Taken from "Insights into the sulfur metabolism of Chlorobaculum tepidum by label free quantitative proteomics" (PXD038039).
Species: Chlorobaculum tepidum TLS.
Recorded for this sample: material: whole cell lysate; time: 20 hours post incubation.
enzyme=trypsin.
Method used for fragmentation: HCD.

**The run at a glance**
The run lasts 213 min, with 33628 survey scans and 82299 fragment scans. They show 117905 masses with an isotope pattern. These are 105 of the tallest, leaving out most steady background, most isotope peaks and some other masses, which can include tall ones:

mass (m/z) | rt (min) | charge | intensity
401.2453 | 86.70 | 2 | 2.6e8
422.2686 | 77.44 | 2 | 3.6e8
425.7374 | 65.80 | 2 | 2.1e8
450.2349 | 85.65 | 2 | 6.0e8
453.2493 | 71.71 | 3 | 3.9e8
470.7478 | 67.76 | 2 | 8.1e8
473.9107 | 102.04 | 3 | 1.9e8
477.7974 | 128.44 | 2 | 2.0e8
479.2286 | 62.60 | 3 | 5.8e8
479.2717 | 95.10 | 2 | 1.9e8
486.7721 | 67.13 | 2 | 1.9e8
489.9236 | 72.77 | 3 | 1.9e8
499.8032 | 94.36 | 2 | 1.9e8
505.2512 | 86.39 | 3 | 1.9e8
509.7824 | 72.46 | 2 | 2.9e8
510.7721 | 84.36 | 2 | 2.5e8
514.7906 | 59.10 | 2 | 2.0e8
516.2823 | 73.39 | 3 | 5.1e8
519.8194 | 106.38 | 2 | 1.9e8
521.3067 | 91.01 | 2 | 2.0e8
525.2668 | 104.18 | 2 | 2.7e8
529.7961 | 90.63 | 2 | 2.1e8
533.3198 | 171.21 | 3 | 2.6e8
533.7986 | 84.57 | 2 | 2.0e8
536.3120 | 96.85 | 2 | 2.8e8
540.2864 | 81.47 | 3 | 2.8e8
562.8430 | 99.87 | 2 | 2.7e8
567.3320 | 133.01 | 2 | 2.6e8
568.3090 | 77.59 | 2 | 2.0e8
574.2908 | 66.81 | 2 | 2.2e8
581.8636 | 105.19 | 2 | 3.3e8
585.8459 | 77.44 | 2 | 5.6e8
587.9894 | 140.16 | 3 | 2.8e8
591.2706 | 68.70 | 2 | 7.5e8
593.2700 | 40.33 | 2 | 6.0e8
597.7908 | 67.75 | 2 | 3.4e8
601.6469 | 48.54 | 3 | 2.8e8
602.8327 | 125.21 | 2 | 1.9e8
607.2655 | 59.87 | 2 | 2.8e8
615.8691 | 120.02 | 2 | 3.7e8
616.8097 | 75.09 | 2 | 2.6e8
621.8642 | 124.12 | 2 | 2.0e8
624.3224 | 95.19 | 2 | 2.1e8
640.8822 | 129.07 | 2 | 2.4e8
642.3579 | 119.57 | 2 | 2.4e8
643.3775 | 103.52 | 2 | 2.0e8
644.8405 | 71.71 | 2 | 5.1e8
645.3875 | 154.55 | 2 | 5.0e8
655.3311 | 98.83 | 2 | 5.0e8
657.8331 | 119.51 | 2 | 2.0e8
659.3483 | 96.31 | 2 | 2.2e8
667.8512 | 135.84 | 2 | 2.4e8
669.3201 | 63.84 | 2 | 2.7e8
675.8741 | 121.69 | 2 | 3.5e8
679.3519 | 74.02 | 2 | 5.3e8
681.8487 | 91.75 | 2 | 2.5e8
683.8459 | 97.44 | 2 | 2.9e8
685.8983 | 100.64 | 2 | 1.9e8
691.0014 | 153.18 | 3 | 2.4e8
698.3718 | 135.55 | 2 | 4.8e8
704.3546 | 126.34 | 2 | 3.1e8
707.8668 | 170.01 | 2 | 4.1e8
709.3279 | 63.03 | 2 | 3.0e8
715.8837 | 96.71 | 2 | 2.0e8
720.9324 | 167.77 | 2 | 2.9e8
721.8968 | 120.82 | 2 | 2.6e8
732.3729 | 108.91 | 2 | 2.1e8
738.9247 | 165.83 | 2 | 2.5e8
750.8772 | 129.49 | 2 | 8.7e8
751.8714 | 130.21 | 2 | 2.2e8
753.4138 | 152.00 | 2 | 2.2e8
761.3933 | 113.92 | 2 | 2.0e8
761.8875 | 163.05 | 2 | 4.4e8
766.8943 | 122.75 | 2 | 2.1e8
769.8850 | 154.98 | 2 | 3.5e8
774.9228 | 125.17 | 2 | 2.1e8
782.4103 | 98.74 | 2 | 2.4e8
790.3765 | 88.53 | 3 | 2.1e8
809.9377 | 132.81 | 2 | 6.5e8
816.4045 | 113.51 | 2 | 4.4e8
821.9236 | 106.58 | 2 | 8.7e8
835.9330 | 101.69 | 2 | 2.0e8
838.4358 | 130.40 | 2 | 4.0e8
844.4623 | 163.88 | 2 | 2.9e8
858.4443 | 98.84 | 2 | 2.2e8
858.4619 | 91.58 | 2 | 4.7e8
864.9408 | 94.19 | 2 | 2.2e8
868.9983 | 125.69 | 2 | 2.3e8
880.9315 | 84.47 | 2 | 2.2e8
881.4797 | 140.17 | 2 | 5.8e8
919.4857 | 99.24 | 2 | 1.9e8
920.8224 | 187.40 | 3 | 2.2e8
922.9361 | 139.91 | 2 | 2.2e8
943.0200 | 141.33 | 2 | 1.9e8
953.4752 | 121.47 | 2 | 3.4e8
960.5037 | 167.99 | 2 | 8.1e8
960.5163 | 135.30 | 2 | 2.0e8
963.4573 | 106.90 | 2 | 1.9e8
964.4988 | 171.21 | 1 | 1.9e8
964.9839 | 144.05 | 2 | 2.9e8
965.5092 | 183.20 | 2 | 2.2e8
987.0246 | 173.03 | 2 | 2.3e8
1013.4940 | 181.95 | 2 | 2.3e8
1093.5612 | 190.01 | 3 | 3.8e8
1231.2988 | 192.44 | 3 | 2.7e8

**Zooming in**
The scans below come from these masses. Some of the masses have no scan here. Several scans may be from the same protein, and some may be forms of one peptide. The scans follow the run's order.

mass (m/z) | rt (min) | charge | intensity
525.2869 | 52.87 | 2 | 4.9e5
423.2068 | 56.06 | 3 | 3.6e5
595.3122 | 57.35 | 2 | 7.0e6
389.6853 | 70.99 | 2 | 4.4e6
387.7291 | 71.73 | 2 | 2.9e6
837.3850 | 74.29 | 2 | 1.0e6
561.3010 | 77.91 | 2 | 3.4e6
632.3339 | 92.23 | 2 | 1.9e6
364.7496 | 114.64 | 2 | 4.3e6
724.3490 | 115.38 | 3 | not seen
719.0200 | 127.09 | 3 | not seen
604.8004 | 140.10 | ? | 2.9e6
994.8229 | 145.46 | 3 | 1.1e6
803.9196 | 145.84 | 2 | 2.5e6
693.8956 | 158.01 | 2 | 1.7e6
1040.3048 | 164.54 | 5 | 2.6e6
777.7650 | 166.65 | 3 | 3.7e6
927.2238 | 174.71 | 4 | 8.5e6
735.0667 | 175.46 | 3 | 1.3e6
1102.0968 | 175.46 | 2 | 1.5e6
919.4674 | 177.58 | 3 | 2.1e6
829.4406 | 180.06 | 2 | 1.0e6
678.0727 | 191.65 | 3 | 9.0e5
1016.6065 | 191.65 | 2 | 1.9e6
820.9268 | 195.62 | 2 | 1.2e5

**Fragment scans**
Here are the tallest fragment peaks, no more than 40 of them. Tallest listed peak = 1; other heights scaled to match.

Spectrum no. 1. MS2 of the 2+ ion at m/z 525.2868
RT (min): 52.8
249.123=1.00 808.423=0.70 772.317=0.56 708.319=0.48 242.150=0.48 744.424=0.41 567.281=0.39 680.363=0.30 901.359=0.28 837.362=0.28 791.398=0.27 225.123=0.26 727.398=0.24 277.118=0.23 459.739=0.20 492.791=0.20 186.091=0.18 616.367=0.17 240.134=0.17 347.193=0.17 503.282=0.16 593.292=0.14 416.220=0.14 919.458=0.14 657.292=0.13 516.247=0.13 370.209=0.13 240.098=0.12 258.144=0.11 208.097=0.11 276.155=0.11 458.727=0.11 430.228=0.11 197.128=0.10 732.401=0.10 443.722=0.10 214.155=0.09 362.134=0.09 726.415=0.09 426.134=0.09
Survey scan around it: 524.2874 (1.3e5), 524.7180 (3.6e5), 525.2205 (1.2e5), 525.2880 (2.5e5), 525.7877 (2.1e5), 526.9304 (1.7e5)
Putative peptide: LQQISM(ox)SVK (90%)
From: DUF3352 domain-containing protein (CT1613, Q8KC16)
Peak annotations:
y5 567.281
y6 680.363
y7 808.423
b2 242.150
b3 370.209
y5-64 503.282
y6-64 616.367
y7-64 744.424
y7-17 791.398
y8-17 919.458
y8-18^2 459.739
b2-17 225.123
a2 214.155
Likely co-fragmented peptide: FEDYM(ox)AEK (2+), giving y2 276.155, b2 277.118, y3 347.193, y5 657.292, y6 772.317, y7 901.359

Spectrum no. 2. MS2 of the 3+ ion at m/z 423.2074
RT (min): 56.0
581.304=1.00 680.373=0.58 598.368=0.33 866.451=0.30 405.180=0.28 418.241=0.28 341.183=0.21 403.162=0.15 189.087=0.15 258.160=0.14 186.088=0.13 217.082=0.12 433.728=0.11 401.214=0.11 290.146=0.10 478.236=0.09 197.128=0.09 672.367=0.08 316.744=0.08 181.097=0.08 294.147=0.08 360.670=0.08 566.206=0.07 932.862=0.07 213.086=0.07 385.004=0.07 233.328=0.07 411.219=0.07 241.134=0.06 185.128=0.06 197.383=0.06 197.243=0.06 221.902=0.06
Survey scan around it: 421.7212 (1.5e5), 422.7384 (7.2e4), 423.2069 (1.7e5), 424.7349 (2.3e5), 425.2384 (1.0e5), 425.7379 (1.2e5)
Putative peptide: GQSEWVYKDR (99%)
From: DUF3352 domain-containing protein (CT1613, Q8KC16)
Peak annotations:
y2 290.146
y3 418.241
y4 581.304
y5 680.373
y6 866.451
y6^2 433.728
b2 186.088
y3-17 401.214
SE-28 internal 189.087
SE internal 217.082
SEW internal 403.162

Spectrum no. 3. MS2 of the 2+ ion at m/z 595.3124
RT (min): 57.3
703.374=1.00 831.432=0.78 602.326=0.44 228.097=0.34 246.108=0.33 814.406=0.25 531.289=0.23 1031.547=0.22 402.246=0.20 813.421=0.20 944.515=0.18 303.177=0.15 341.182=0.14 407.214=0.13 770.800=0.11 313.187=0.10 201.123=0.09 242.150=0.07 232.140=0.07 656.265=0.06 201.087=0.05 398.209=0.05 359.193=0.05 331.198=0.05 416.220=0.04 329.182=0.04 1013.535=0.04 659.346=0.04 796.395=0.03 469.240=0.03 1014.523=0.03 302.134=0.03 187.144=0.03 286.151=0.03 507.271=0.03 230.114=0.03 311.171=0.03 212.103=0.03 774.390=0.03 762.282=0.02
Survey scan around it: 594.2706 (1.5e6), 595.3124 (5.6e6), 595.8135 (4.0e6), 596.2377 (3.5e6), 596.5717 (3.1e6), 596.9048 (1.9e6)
Putative peptide: SASLQTAEVAGR (99%)
From: DUF3352 domain-containing protein (CT1613, Q8KC16)
Peak annotations:
y2 232.140
y3 303.177
y4 402.246
y5 531.289
y6 602.326
y7 703.374
y8 831.432
y8^2 416.220
y9 944.515
y10 1031.547
b3 246.108
b4 359.193
y3-17 286.151
y8-18 813.421
y8-17 814.406
y8-18^2 407.214
y10-18 1013.535
y10-17 1014.523
y10-18^2 507.271
b3-18 228.097
b4-18 341.182
b5-18 469.240
a4 331.198
AE internal 201.087
SL internal 201.123
QT-18 internal 212.103
QT internal 230.114
LQ internal 242.150
TAE internal 302.134
SLQ-18 internal 311.171
SLQ internal 329.182

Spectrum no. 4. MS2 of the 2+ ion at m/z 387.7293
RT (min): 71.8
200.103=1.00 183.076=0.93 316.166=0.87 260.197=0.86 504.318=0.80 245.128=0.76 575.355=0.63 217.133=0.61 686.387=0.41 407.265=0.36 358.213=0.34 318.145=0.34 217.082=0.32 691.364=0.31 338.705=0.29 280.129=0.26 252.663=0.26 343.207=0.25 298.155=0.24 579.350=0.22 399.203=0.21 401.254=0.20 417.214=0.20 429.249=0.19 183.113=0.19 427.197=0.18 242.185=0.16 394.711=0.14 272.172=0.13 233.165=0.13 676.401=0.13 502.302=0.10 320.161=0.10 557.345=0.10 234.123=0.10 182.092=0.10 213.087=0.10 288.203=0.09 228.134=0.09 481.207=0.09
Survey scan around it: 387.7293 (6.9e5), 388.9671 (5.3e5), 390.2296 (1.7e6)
Putative peptide: AQAPFLK (99%)
From: DUF3352 domain-containing protein (CT1613, Q8KC16)
Peak annotations:
y2 260.197
y3 407.265
y4 504.318
y4^2 252.663
y5 575.355
b2 200.103
y2-18 242.185
y6-17 686.387
b2-18 182.092
b2-17 183.076
PF-28 internal 217.133
PF internal 245.128
APF internal 316.166
PFL internal 358.213
APFL internal 429.249

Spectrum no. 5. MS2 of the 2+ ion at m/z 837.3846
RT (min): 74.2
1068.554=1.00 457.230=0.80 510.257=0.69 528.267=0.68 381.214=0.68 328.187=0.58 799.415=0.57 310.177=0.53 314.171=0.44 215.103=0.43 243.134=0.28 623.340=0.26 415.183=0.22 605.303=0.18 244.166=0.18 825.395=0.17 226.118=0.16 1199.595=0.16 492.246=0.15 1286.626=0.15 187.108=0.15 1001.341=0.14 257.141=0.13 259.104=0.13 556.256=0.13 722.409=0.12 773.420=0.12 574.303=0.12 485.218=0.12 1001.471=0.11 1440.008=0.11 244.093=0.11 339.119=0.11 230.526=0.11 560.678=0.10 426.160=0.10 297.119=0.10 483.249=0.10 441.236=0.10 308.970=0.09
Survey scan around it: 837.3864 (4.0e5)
Putative peptide: SGNESMPATPQMQAPK (90%)
From: DUF3352 domain-containing protein (CT1613, Q8KC16)
Peak annotations:
y2 244.166
y5 574.303
y7 799.415
y10 1068.554
y11 1199.595
y12 1286.626
b3 259.104
PQMQ internal 485.218
PQMQA internal 556.256

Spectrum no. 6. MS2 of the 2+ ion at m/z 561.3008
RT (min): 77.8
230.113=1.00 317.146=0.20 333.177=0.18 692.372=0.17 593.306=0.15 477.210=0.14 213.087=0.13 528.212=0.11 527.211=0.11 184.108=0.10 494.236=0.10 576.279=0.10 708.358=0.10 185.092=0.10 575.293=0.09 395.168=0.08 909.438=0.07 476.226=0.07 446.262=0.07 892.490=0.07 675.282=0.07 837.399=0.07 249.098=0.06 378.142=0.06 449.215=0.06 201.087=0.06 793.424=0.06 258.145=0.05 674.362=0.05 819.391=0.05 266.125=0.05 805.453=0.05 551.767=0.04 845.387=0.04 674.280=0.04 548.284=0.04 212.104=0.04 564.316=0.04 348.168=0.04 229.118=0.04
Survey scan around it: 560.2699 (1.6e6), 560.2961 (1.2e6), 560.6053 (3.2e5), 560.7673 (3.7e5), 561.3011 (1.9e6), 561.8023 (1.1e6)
Putative peptide: unknown

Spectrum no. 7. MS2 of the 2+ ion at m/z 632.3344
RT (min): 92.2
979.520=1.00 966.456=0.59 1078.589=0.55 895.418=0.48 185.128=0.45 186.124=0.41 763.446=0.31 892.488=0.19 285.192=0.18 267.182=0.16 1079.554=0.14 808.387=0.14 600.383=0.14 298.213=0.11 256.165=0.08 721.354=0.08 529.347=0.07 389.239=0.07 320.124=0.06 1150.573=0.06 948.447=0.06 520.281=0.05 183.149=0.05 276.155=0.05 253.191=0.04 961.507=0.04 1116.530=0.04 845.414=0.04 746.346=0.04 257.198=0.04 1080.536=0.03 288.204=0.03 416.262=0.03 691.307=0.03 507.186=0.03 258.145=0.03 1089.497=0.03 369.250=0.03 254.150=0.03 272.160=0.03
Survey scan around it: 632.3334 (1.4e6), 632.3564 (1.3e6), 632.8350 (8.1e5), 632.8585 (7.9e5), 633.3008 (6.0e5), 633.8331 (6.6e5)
Putative peptide: LAIASSSNMLEK (99%)
From: DUF3352 domain-containing protein (CT1613, Q8KC16)
Peak annotations:
y2 276.155
y3 389.239
y4 520.281
y6 721.354
y7 808.387
y8 895.418
y9 966.456
y11 1150.573
b2 185.128
b3 298.213
b4 369.250
y2-18 258.145
y9-18 948.447
IAS-18 internal 254.150
AIA internal 256.165
IAS internal 272.160
Likely co-fragmented peptide: GKVSEYALQLR (2+), giving b2 186.124, b3 285.192, y2 288.204, y3 416.262, y4 529.347, y5 600.383, y6 763.446, y7 892.488, y8 979.520, y9 1078.589

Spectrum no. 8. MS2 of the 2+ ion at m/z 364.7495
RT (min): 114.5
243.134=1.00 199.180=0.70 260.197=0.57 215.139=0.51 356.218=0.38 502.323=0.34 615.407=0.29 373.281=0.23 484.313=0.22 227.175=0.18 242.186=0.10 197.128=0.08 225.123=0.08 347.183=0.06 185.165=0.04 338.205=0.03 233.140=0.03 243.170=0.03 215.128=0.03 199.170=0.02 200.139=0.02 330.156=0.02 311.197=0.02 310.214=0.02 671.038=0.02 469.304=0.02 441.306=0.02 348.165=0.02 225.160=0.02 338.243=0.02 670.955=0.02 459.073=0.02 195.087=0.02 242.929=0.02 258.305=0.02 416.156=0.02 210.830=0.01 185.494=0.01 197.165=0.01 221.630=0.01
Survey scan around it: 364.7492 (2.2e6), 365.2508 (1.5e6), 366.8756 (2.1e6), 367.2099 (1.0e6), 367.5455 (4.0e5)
Putative peptide: unknown

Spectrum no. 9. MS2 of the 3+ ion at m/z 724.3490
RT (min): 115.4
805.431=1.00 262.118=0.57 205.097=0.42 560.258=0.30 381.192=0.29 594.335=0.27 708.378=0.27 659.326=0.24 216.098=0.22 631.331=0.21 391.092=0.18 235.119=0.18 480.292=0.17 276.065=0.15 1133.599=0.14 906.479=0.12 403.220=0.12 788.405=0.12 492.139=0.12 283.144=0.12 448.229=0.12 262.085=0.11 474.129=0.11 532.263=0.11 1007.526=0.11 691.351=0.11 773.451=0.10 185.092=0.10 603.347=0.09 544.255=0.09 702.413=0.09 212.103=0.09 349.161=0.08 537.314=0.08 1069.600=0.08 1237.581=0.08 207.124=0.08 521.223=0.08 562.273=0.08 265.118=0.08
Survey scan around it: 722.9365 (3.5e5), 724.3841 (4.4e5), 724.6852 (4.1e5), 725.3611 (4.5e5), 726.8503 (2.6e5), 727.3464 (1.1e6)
Putative peptide: LDPPGNSM(ox)QGANAEAVVESLR (60%) / none of these (40%)
From: Pentapeptide repeat family protein (CT0572, Q8KEW0), if the peptide is right
Peak annotations:
y5 603.347
y6 702.413
y7 773.451

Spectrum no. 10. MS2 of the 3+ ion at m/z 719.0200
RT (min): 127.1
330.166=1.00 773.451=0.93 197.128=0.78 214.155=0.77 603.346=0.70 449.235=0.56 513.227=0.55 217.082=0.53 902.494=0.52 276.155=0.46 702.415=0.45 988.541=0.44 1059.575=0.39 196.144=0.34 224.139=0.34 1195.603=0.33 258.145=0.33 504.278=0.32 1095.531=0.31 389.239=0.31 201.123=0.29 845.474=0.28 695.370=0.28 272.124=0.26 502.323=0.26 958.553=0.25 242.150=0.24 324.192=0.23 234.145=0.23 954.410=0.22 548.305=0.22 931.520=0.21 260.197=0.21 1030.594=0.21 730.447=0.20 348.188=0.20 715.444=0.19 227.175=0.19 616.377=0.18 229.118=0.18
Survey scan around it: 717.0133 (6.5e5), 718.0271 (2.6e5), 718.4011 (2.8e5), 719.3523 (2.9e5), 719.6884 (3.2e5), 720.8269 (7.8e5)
Putative peptide: LDPPGNSMQGANAEAVVESLR (90%)
From: Pentapeptide repeat family protein (CT0572, Q8KEW0)
Peak annotations:
y4 504.278
y5 603.346
y6 702.415
y7 773.451
y8 902.494
b2 229.118
a2 201.123
AEA internal 272.124
ESL internal 330.166

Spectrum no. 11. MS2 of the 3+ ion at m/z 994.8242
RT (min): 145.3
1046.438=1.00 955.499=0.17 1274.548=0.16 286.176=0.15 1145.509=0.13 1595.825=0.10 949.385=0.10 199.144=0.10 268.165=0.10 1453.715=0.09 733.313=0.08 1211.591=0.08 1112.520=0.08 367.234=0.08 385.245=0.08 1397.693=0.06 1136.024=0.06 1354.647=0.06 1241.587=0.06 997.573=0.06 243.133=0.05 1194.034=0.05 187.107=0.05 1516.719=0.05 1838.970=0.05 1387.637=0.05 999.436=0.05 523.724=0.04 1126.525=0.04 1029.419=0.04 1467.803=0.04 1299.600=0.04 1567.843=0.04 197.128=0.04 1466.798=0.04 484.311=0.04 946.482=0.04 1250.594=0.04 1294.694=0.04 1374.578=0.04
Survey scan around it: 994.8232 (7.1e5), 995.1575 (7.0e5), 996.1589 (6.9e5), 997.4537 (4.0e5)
Putative peptide: none found

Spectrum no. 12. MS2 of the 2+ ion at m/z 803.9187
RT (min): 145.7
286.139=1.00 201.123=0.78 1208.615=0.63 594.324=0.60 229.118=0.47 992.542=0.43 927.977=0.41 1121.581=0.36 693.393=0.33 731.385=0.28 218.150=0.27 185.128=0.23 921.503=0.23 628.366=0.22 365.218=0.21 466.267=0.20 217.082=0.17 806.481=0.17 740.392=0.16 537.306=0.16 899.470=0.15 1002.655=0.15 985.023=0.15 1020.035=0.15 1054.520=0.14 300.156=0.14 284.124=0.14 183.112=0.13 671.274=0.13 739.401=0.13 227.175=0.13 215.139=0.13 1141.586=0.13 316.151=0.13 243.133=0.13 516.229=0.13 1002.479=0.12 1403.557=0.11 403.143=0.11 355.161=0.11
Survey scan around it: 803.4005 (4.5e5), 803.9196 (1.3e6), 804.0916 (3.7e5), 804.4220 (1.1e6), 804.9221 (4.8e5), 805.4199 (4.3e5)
Putative peptide: GIDLSEADLVGATFAK (99%)
From: Pentapeptide repeat family protein (CT0572, Q8KEW0)
Peak annotations:
y2 218.150
y3 365.218
y4 466.267
y5 537.306
y6 594.324
y7 693.393
y8 806.481
y9 921.503
y10 992.542
y11 1121.581
y12 1208.615
b3 286.139
y2-17 201.123
SE internal 217.082
ID internal 229.118
ADL internal 300.156
DLS internal 316.151
SEAD internal 403.143

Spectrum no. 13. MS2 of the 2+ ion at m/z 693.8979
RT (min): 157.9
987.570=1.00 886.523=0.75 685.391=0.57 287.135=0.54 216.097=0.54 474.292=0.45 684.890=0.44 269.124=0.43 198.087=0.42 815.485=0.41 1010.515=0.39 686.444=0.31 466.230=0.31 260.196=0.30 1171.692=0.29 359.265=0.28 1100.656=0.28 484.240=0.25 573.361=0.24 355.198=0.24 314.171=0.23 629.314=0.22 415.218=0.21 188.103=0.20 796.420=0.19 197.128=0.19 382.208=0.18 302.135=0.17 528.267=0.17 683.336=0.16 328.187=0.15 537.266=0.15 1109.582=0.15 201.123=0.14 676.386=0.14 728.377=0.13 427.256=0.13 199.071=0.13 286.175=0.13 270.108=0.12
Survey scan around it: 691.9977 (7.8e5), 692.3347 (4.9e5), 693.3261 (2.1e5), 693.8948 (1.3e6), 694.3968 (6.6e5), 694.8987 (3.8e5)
Putative peptide: QSALTAELVDVLK (99%)
From: Pentapeptide repeat family protein (CT0572, Q8KEW0)
Peak annotations:
y2 260.196
y3 359.265
y4 474.292
y5 573.361
y6 686.444
y7 815.485
y8 886.523
y9 987.570
y10 1100.656
y11 1171.692
b2 216.097
b3 287.135
b2-18 198.087
b2-17 199.071
b3-18 269.124
b3-17 270.108
b4-18 382.208
b5-17 484.240
b7-18 683.336
b8-18 796.420
b10-18 1010.515
b11-18 1109.582
a2 188.103
prec-18^2 684.890
ALT internal 286.175
TAE internal 302.135
AEL internal 314.171
LVD internal 328.187
LTAE internal 415.218
LVDV internal 427.256
prec-18^2 isotope 685.391

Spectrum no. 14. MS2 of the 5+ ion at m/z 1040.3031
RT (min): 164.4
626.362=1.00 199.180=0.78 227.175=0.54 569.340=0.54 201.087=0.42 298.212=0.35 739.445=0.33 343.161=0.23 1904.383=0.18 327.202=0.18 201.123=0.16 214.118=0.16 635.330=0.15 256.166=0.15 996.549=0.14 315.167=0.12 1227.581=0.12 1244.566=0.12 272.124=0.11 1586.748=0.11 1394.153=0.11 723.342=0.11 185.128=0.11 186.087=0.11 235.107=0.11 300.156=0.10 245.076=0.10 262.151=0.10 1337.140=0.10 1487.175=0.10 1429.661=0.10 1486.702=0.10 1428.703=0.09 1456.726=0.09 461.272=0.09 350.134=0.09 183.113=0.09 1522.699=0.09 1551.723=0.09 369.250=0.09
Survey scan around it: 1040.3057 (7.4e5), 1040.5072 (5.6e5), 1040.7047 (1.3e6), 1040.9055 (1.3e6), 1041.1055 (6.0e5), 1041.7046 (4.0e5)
Putative peptide: unassigned

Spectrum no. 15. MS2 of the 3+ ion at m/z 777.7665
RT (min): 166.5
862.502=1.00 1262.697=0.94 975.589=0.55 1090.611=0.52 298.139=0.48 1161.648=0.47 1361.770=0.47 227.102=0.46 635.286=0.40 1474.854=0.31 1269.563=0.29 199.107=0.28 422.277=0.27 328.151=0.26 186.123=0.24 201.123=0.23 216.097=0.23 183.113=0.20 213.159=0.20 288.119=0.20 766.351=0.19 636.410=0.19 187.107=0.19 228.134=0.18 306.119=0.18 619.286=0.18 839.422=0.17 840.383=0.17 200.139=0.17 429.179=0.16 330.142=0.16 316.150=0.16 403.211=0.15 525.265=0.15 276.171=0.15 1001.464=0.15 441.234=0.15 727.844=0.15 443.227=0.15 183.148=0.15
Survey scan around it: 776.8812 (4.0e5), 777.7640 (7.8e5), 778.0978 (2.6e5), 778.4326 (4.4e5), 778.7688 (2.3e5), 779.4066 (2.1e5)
Putative peptide: VSQNLESVIVTADLPETIFKK (99%)
From: DUF3352 domain-containing protein (CT1613, Q8KC16)
Peak annotations:
y3 422.277
y5 636.410
y7 862.502
y8 975.589
y9 1090.611
y10 1161.648
y11 1262.697
y12 1361.770
y13 1474.854
b2 187.107
b3-17 298.139
b5-17 525.265
b8-18 839.422
VT-18 internal 183.113
PE-28 internal 199.107
NL-28 internal 200.139
VT internal 201.123
VI internal 213.159
SQ internal 216.097
PE internal 227.102
NL internal 228.134
FK internal 276.171
TAD internal 288.119
ESV internal 316.150
PET internal 328.151
SQN internal 330.142
LPET internal 441.234
SQNL internal 443.227

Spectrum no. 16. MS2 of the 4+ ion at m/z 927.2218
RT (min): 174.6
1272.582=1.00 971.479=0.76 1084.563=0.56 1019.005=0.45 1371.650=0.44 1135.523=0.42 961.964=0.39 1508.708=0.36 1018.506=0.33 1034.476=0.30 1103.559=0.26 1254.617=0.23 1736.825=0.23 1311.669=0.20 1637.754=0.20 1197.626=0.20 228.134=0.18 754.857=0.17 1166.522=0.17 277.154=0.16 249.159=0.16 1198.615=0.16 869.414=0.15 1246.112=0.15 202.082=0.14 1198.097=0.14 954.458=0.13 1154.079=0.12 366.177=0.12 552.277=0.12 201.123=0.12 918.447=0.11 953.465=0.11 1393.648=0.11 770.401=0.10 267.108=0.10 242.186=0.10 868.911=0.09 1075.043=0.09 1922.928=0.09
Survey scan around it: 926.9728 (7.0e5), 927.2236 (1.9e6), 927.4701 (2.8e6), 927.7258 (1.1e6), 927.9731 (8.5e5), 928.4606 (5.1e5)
Putative peptide: no confident match

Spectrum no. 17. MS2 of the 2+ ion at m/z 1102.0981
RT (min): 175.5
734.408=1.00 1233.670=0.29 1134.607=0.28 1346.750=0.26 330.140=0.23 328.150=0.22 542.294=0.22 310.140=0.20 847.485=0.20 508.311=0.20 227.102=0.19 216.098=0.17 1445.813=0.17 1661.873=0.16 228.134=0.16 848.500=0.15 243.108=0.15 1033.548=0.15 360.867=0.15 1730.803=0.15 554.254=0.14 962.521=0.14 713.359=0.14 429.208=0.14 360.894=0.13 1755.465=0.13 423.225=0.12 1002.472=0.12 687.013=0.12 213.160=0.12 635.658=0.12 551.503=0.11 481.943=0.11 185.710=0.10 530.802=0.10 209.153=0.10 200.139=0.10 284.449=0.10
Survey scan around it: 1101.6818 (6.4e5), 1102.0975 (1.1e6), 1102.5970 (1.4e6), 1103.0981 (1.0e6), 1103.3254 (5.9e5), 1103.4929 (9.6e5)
Against scan 15, the neutral mass is about 128.10 Da lighter. Moved by the same mass: that scan's y5 to 508.311 (y4 here), y7 to 734.408 (y6 here), y8 to 847.485 (y7 here), y9 to 962.521 (y8 here), y10 to 1033.548 (y9 here).
Putative peptide: VSQNLESVIVTADLPETIFK (99%)
From: DUF3352 domain-containing protein (CT1613, Q8KC16)
Peak annotations:
y4 508.311
y6 734.408
y7 847.485
y8 962.521
y9 1033.548
y10 1134.607
y11 1233.670
y12 1346.750
y13 1445.813
y15 1661.873
b4 429.208
b5 542.294
NL-28 internal 200.139
VI internal 213.160
SQ internal 216.098
PE internal 227.102
NL internal 228.134
QN internal 243.108
PET-18 internal 310.140
PET internal 328.150
SQN internal 330.140

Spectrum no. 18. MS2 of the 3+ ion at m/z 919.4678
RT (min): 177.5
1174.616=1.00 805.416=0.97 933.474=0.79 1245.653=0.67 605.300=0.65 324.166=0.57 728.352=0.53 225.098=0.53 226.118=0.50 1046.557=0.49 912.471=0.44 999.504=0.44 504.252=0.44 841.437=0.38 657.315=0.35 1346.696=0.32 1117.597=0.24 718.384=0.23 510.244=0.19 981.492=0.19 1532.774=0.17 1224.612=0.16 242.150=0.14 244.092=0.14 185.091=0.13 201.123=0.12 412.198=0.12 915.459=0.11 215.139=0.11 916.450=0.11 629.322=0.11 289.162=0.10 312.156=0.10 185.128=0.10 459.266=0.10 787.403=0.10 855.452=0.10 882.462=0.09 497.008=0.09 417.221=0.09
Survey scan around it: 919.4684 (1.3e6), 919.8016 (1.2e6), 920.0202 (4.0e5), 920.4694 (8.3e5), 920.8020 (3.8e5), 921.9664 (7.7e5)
Putative peptide: SHVWFALASPQWTAGALQSITSQNR (99%)
From: DUF3352 domain-containing protein (CT1613, Q8KC16)
Peak annotations:
y2 289.162
y3 417.221
y4 504.252
y5 605.300
y6 718.384
y7 805.416
y8 933.474
y9 1046.557
y10 1117.597
y11 1174.616
y12 1245.653
y13 1346.696
y14 1532.774
b2 225.098
b3 324.166
b4 510.244
b5 657.315
b6 728.352
b7 841.437
b8 912.471
b9 999.504
b11 1224.612
y7-18 787.403
y8-18 915.459
y8-17 916.450
b9-18 981.492
a5 629.322
SP internal 185.091
AL internal 185.128
SI internal 201.123
IT internal 215.139
PQ internal 226.118
LQ internal 242.150
PQW internal 412.198

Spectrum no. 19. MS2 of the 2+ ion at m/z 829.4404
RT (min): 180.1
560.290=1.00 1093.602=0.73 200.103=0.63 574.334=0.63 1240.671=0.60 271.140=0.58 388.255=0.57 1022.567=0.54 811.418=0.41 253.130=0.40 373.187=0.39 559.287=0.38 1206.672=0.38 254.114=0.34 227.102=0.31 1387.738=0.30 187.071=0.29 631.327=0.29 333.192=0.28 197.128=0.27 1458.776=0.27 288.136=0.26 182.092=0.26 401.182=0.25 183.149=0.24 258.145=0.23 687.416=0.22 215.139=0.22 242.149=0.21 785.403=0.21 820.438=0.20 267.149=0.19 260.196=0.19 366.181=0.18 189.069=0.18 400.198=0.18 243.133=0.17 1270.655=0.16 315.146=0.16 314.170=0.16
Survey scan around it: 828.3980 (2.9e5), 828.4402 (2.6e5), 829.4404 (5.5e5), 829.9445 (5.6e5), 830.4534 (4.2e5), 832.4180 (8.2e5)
Putative peptide: QAAFFASTFLWGAIK (99%)
From: DUF3352 domain-containing protein (CT1613, Q8KC16)
Peak annotations:
y2 260.196
y4 388.255
y5 574.334
y6 687.416
y9 1022.567
y10 1093.602
y11 1240.671
y12 1387.738
y13 1458.776
b2 200.103
b3 271.140
b2-18 182.092
b3-18 253.130
b3-17 254.114
b4-18 400.198
b4-17 401.182
prec-18^2 820.438
GAI internal 242.149
WGA internal 315.146
AFF internal 366.181

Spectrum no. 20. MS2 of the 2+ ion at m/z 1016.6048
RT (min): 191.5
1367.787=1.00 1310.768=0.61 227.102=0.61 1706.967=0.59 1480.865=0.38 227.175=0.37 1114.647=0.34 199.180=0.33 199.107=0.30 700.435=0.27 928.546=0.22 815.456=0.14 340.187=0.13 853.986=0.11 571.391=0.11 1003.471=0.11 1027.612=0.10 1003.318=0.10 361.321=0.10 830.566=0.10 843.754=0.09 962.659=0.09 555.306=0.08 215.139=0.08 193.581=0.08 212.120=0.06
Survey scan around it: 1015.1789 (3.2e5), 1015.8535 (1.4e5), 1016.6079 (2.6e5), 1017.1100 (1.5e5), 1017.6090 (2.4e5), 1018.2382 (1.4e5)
Putative peptide: IIVPEIGPVSVIDELAVLR (99%)
From: Type III pantothenate kinase (coaX, Q8KCK7)
Peak annotations:
y5 571.391
y6 700.435
y7 815.456
y8 928.546
y9 1027.612
y10 1114.647
y12 1310.768
y13 1367.787
y14 1480.865
y16 1706.967
y16^2 853.986
b2 227.175
a2 199.180
PE-28 internal 199.107
PE internal 227.102
PEI internal 340.187

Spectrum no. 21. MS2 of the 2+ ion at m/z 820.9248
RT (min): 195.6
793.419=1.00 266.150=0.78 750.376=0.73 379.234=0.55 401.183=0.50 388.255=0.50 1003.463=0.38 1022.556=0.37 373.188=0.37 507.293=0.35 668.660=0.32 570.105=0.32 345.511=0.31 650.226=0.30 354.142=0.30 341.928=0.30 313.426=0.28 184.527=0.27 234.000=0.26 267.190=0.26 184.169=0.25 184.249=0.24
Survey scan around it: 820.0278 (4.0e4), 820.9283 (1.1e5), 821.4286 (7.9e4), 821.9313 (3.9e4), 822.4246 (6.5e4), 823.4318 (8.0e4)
Putative peptide: (pyro)-QAAFFASTFLWGAIK (60%) / none of these (40%)
From: DUF3352 domain-containing protein (CT1613, Q8KC16), if the peptide is right
Peak annotations:
y4 388.255
y9 1022.556
b4 401.183
a4 373.188

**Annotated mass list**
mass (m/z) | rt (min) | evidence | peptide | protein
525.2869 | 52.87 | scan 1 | LQQISM(ox)SVK | DUF3352 domain-containing protein (Q8KC16)
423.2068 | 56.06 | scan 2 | GQSEWVYKDR | DUF3352 domain-containing protein (Q8KC16)
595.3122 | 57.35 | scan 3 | SASLQTAEVAGR | DUF3352 domain-containing protein (Q8KC16)
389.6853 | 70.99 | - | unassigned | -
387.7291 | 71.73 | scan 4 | AQAPFLK | DUF3352 domain-containing protein (Q8KC16)
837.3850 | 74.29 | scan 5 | SGNESMPATPQMQAPK | DUF3352 domain-containing protein (Q8KC16)
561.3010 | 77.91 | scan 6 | unassigned | -
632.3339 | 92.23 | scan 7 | LAIASSSNMLEK | DUF3352 domain-containing protein (Q8KC16)
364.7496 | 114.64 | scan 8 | unassigned | -
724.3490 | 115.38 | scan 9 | LDPPGNSM(ox)QGANAEAVVESLR (uncertain) | Pentapeptide repeat family protein (Q8KEW0), if the peptide is right
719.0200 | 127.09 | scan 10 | LDPPGNSMQGANAEAVVESLR | Pentapeptide repeat family protein (Q8KEW0)
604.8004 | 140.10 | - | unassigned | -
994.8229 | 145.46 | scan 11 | unassigned | -
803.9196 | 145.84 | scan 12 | GIDLSEADLVGATFAK | Pentapeptide repeat family protein (Q8KEW0)
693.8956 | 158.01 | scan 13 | QSALTAELVDVLK | Pentapeptide repeat family protein (Q8KEW0)
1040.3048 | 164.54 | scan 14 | unassigned | -
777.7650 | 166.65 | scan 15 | VSQNLESVIVTADLPETIFKK | DUF3352 domain-containing protein (Q8KC16)
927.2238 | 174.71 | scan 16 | unassigned | -
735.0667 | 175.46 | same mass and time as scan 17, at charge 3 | VSQNLESVIVTADLPETIFK | DUF3352 domain-containing protein (Q8KC16)
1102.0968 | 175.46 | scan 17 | VSQNLESVIVTADLPETIFK | DUF3352 domain-containing protein (Q8KC16)
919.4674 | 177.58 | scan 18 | SHVWFALASPQWTAGALQSITSQNR | DUF3352 domain-containing protein (Q8KC16)
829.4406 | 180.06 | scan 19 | QAAFFASTFLWGAIK | DUF3352 domain-containing protein (Q8KC16)
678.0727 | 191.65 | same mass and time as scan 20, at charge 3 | IIVPEIGPVSVIDELAVLR | coaX
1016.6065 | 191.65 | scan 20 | IIVPEIGPVSVIDELAVLR | coaX
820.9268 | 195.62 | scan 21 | (pyro)-QAAFFASTFLWGAIK (uncertain) | DUF3352 domain-containing protein (Q8KC16), if the peptide is right

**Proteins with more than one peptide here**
- Scans 1, 2, 3, 4, 5, 7, 15, 17, 18 and 19: 10 peptides of DUF3352 domain-containing protein (CT1613, Q8KC16). These scans cover residues 14-29, 162-180, 199-210, 236-260, 271-279, 287-311 and 333-353 of its 358 residues. Scan 21 may belong here too.
- Scans 10, 12 and 13: 3 peptides of Pentapeptide repeat family protein (CT0572, Q8KEW0). These scans cover residues 43-58, 123-143 and 341-353 of its 359 residues. Scan 9 may belong here too.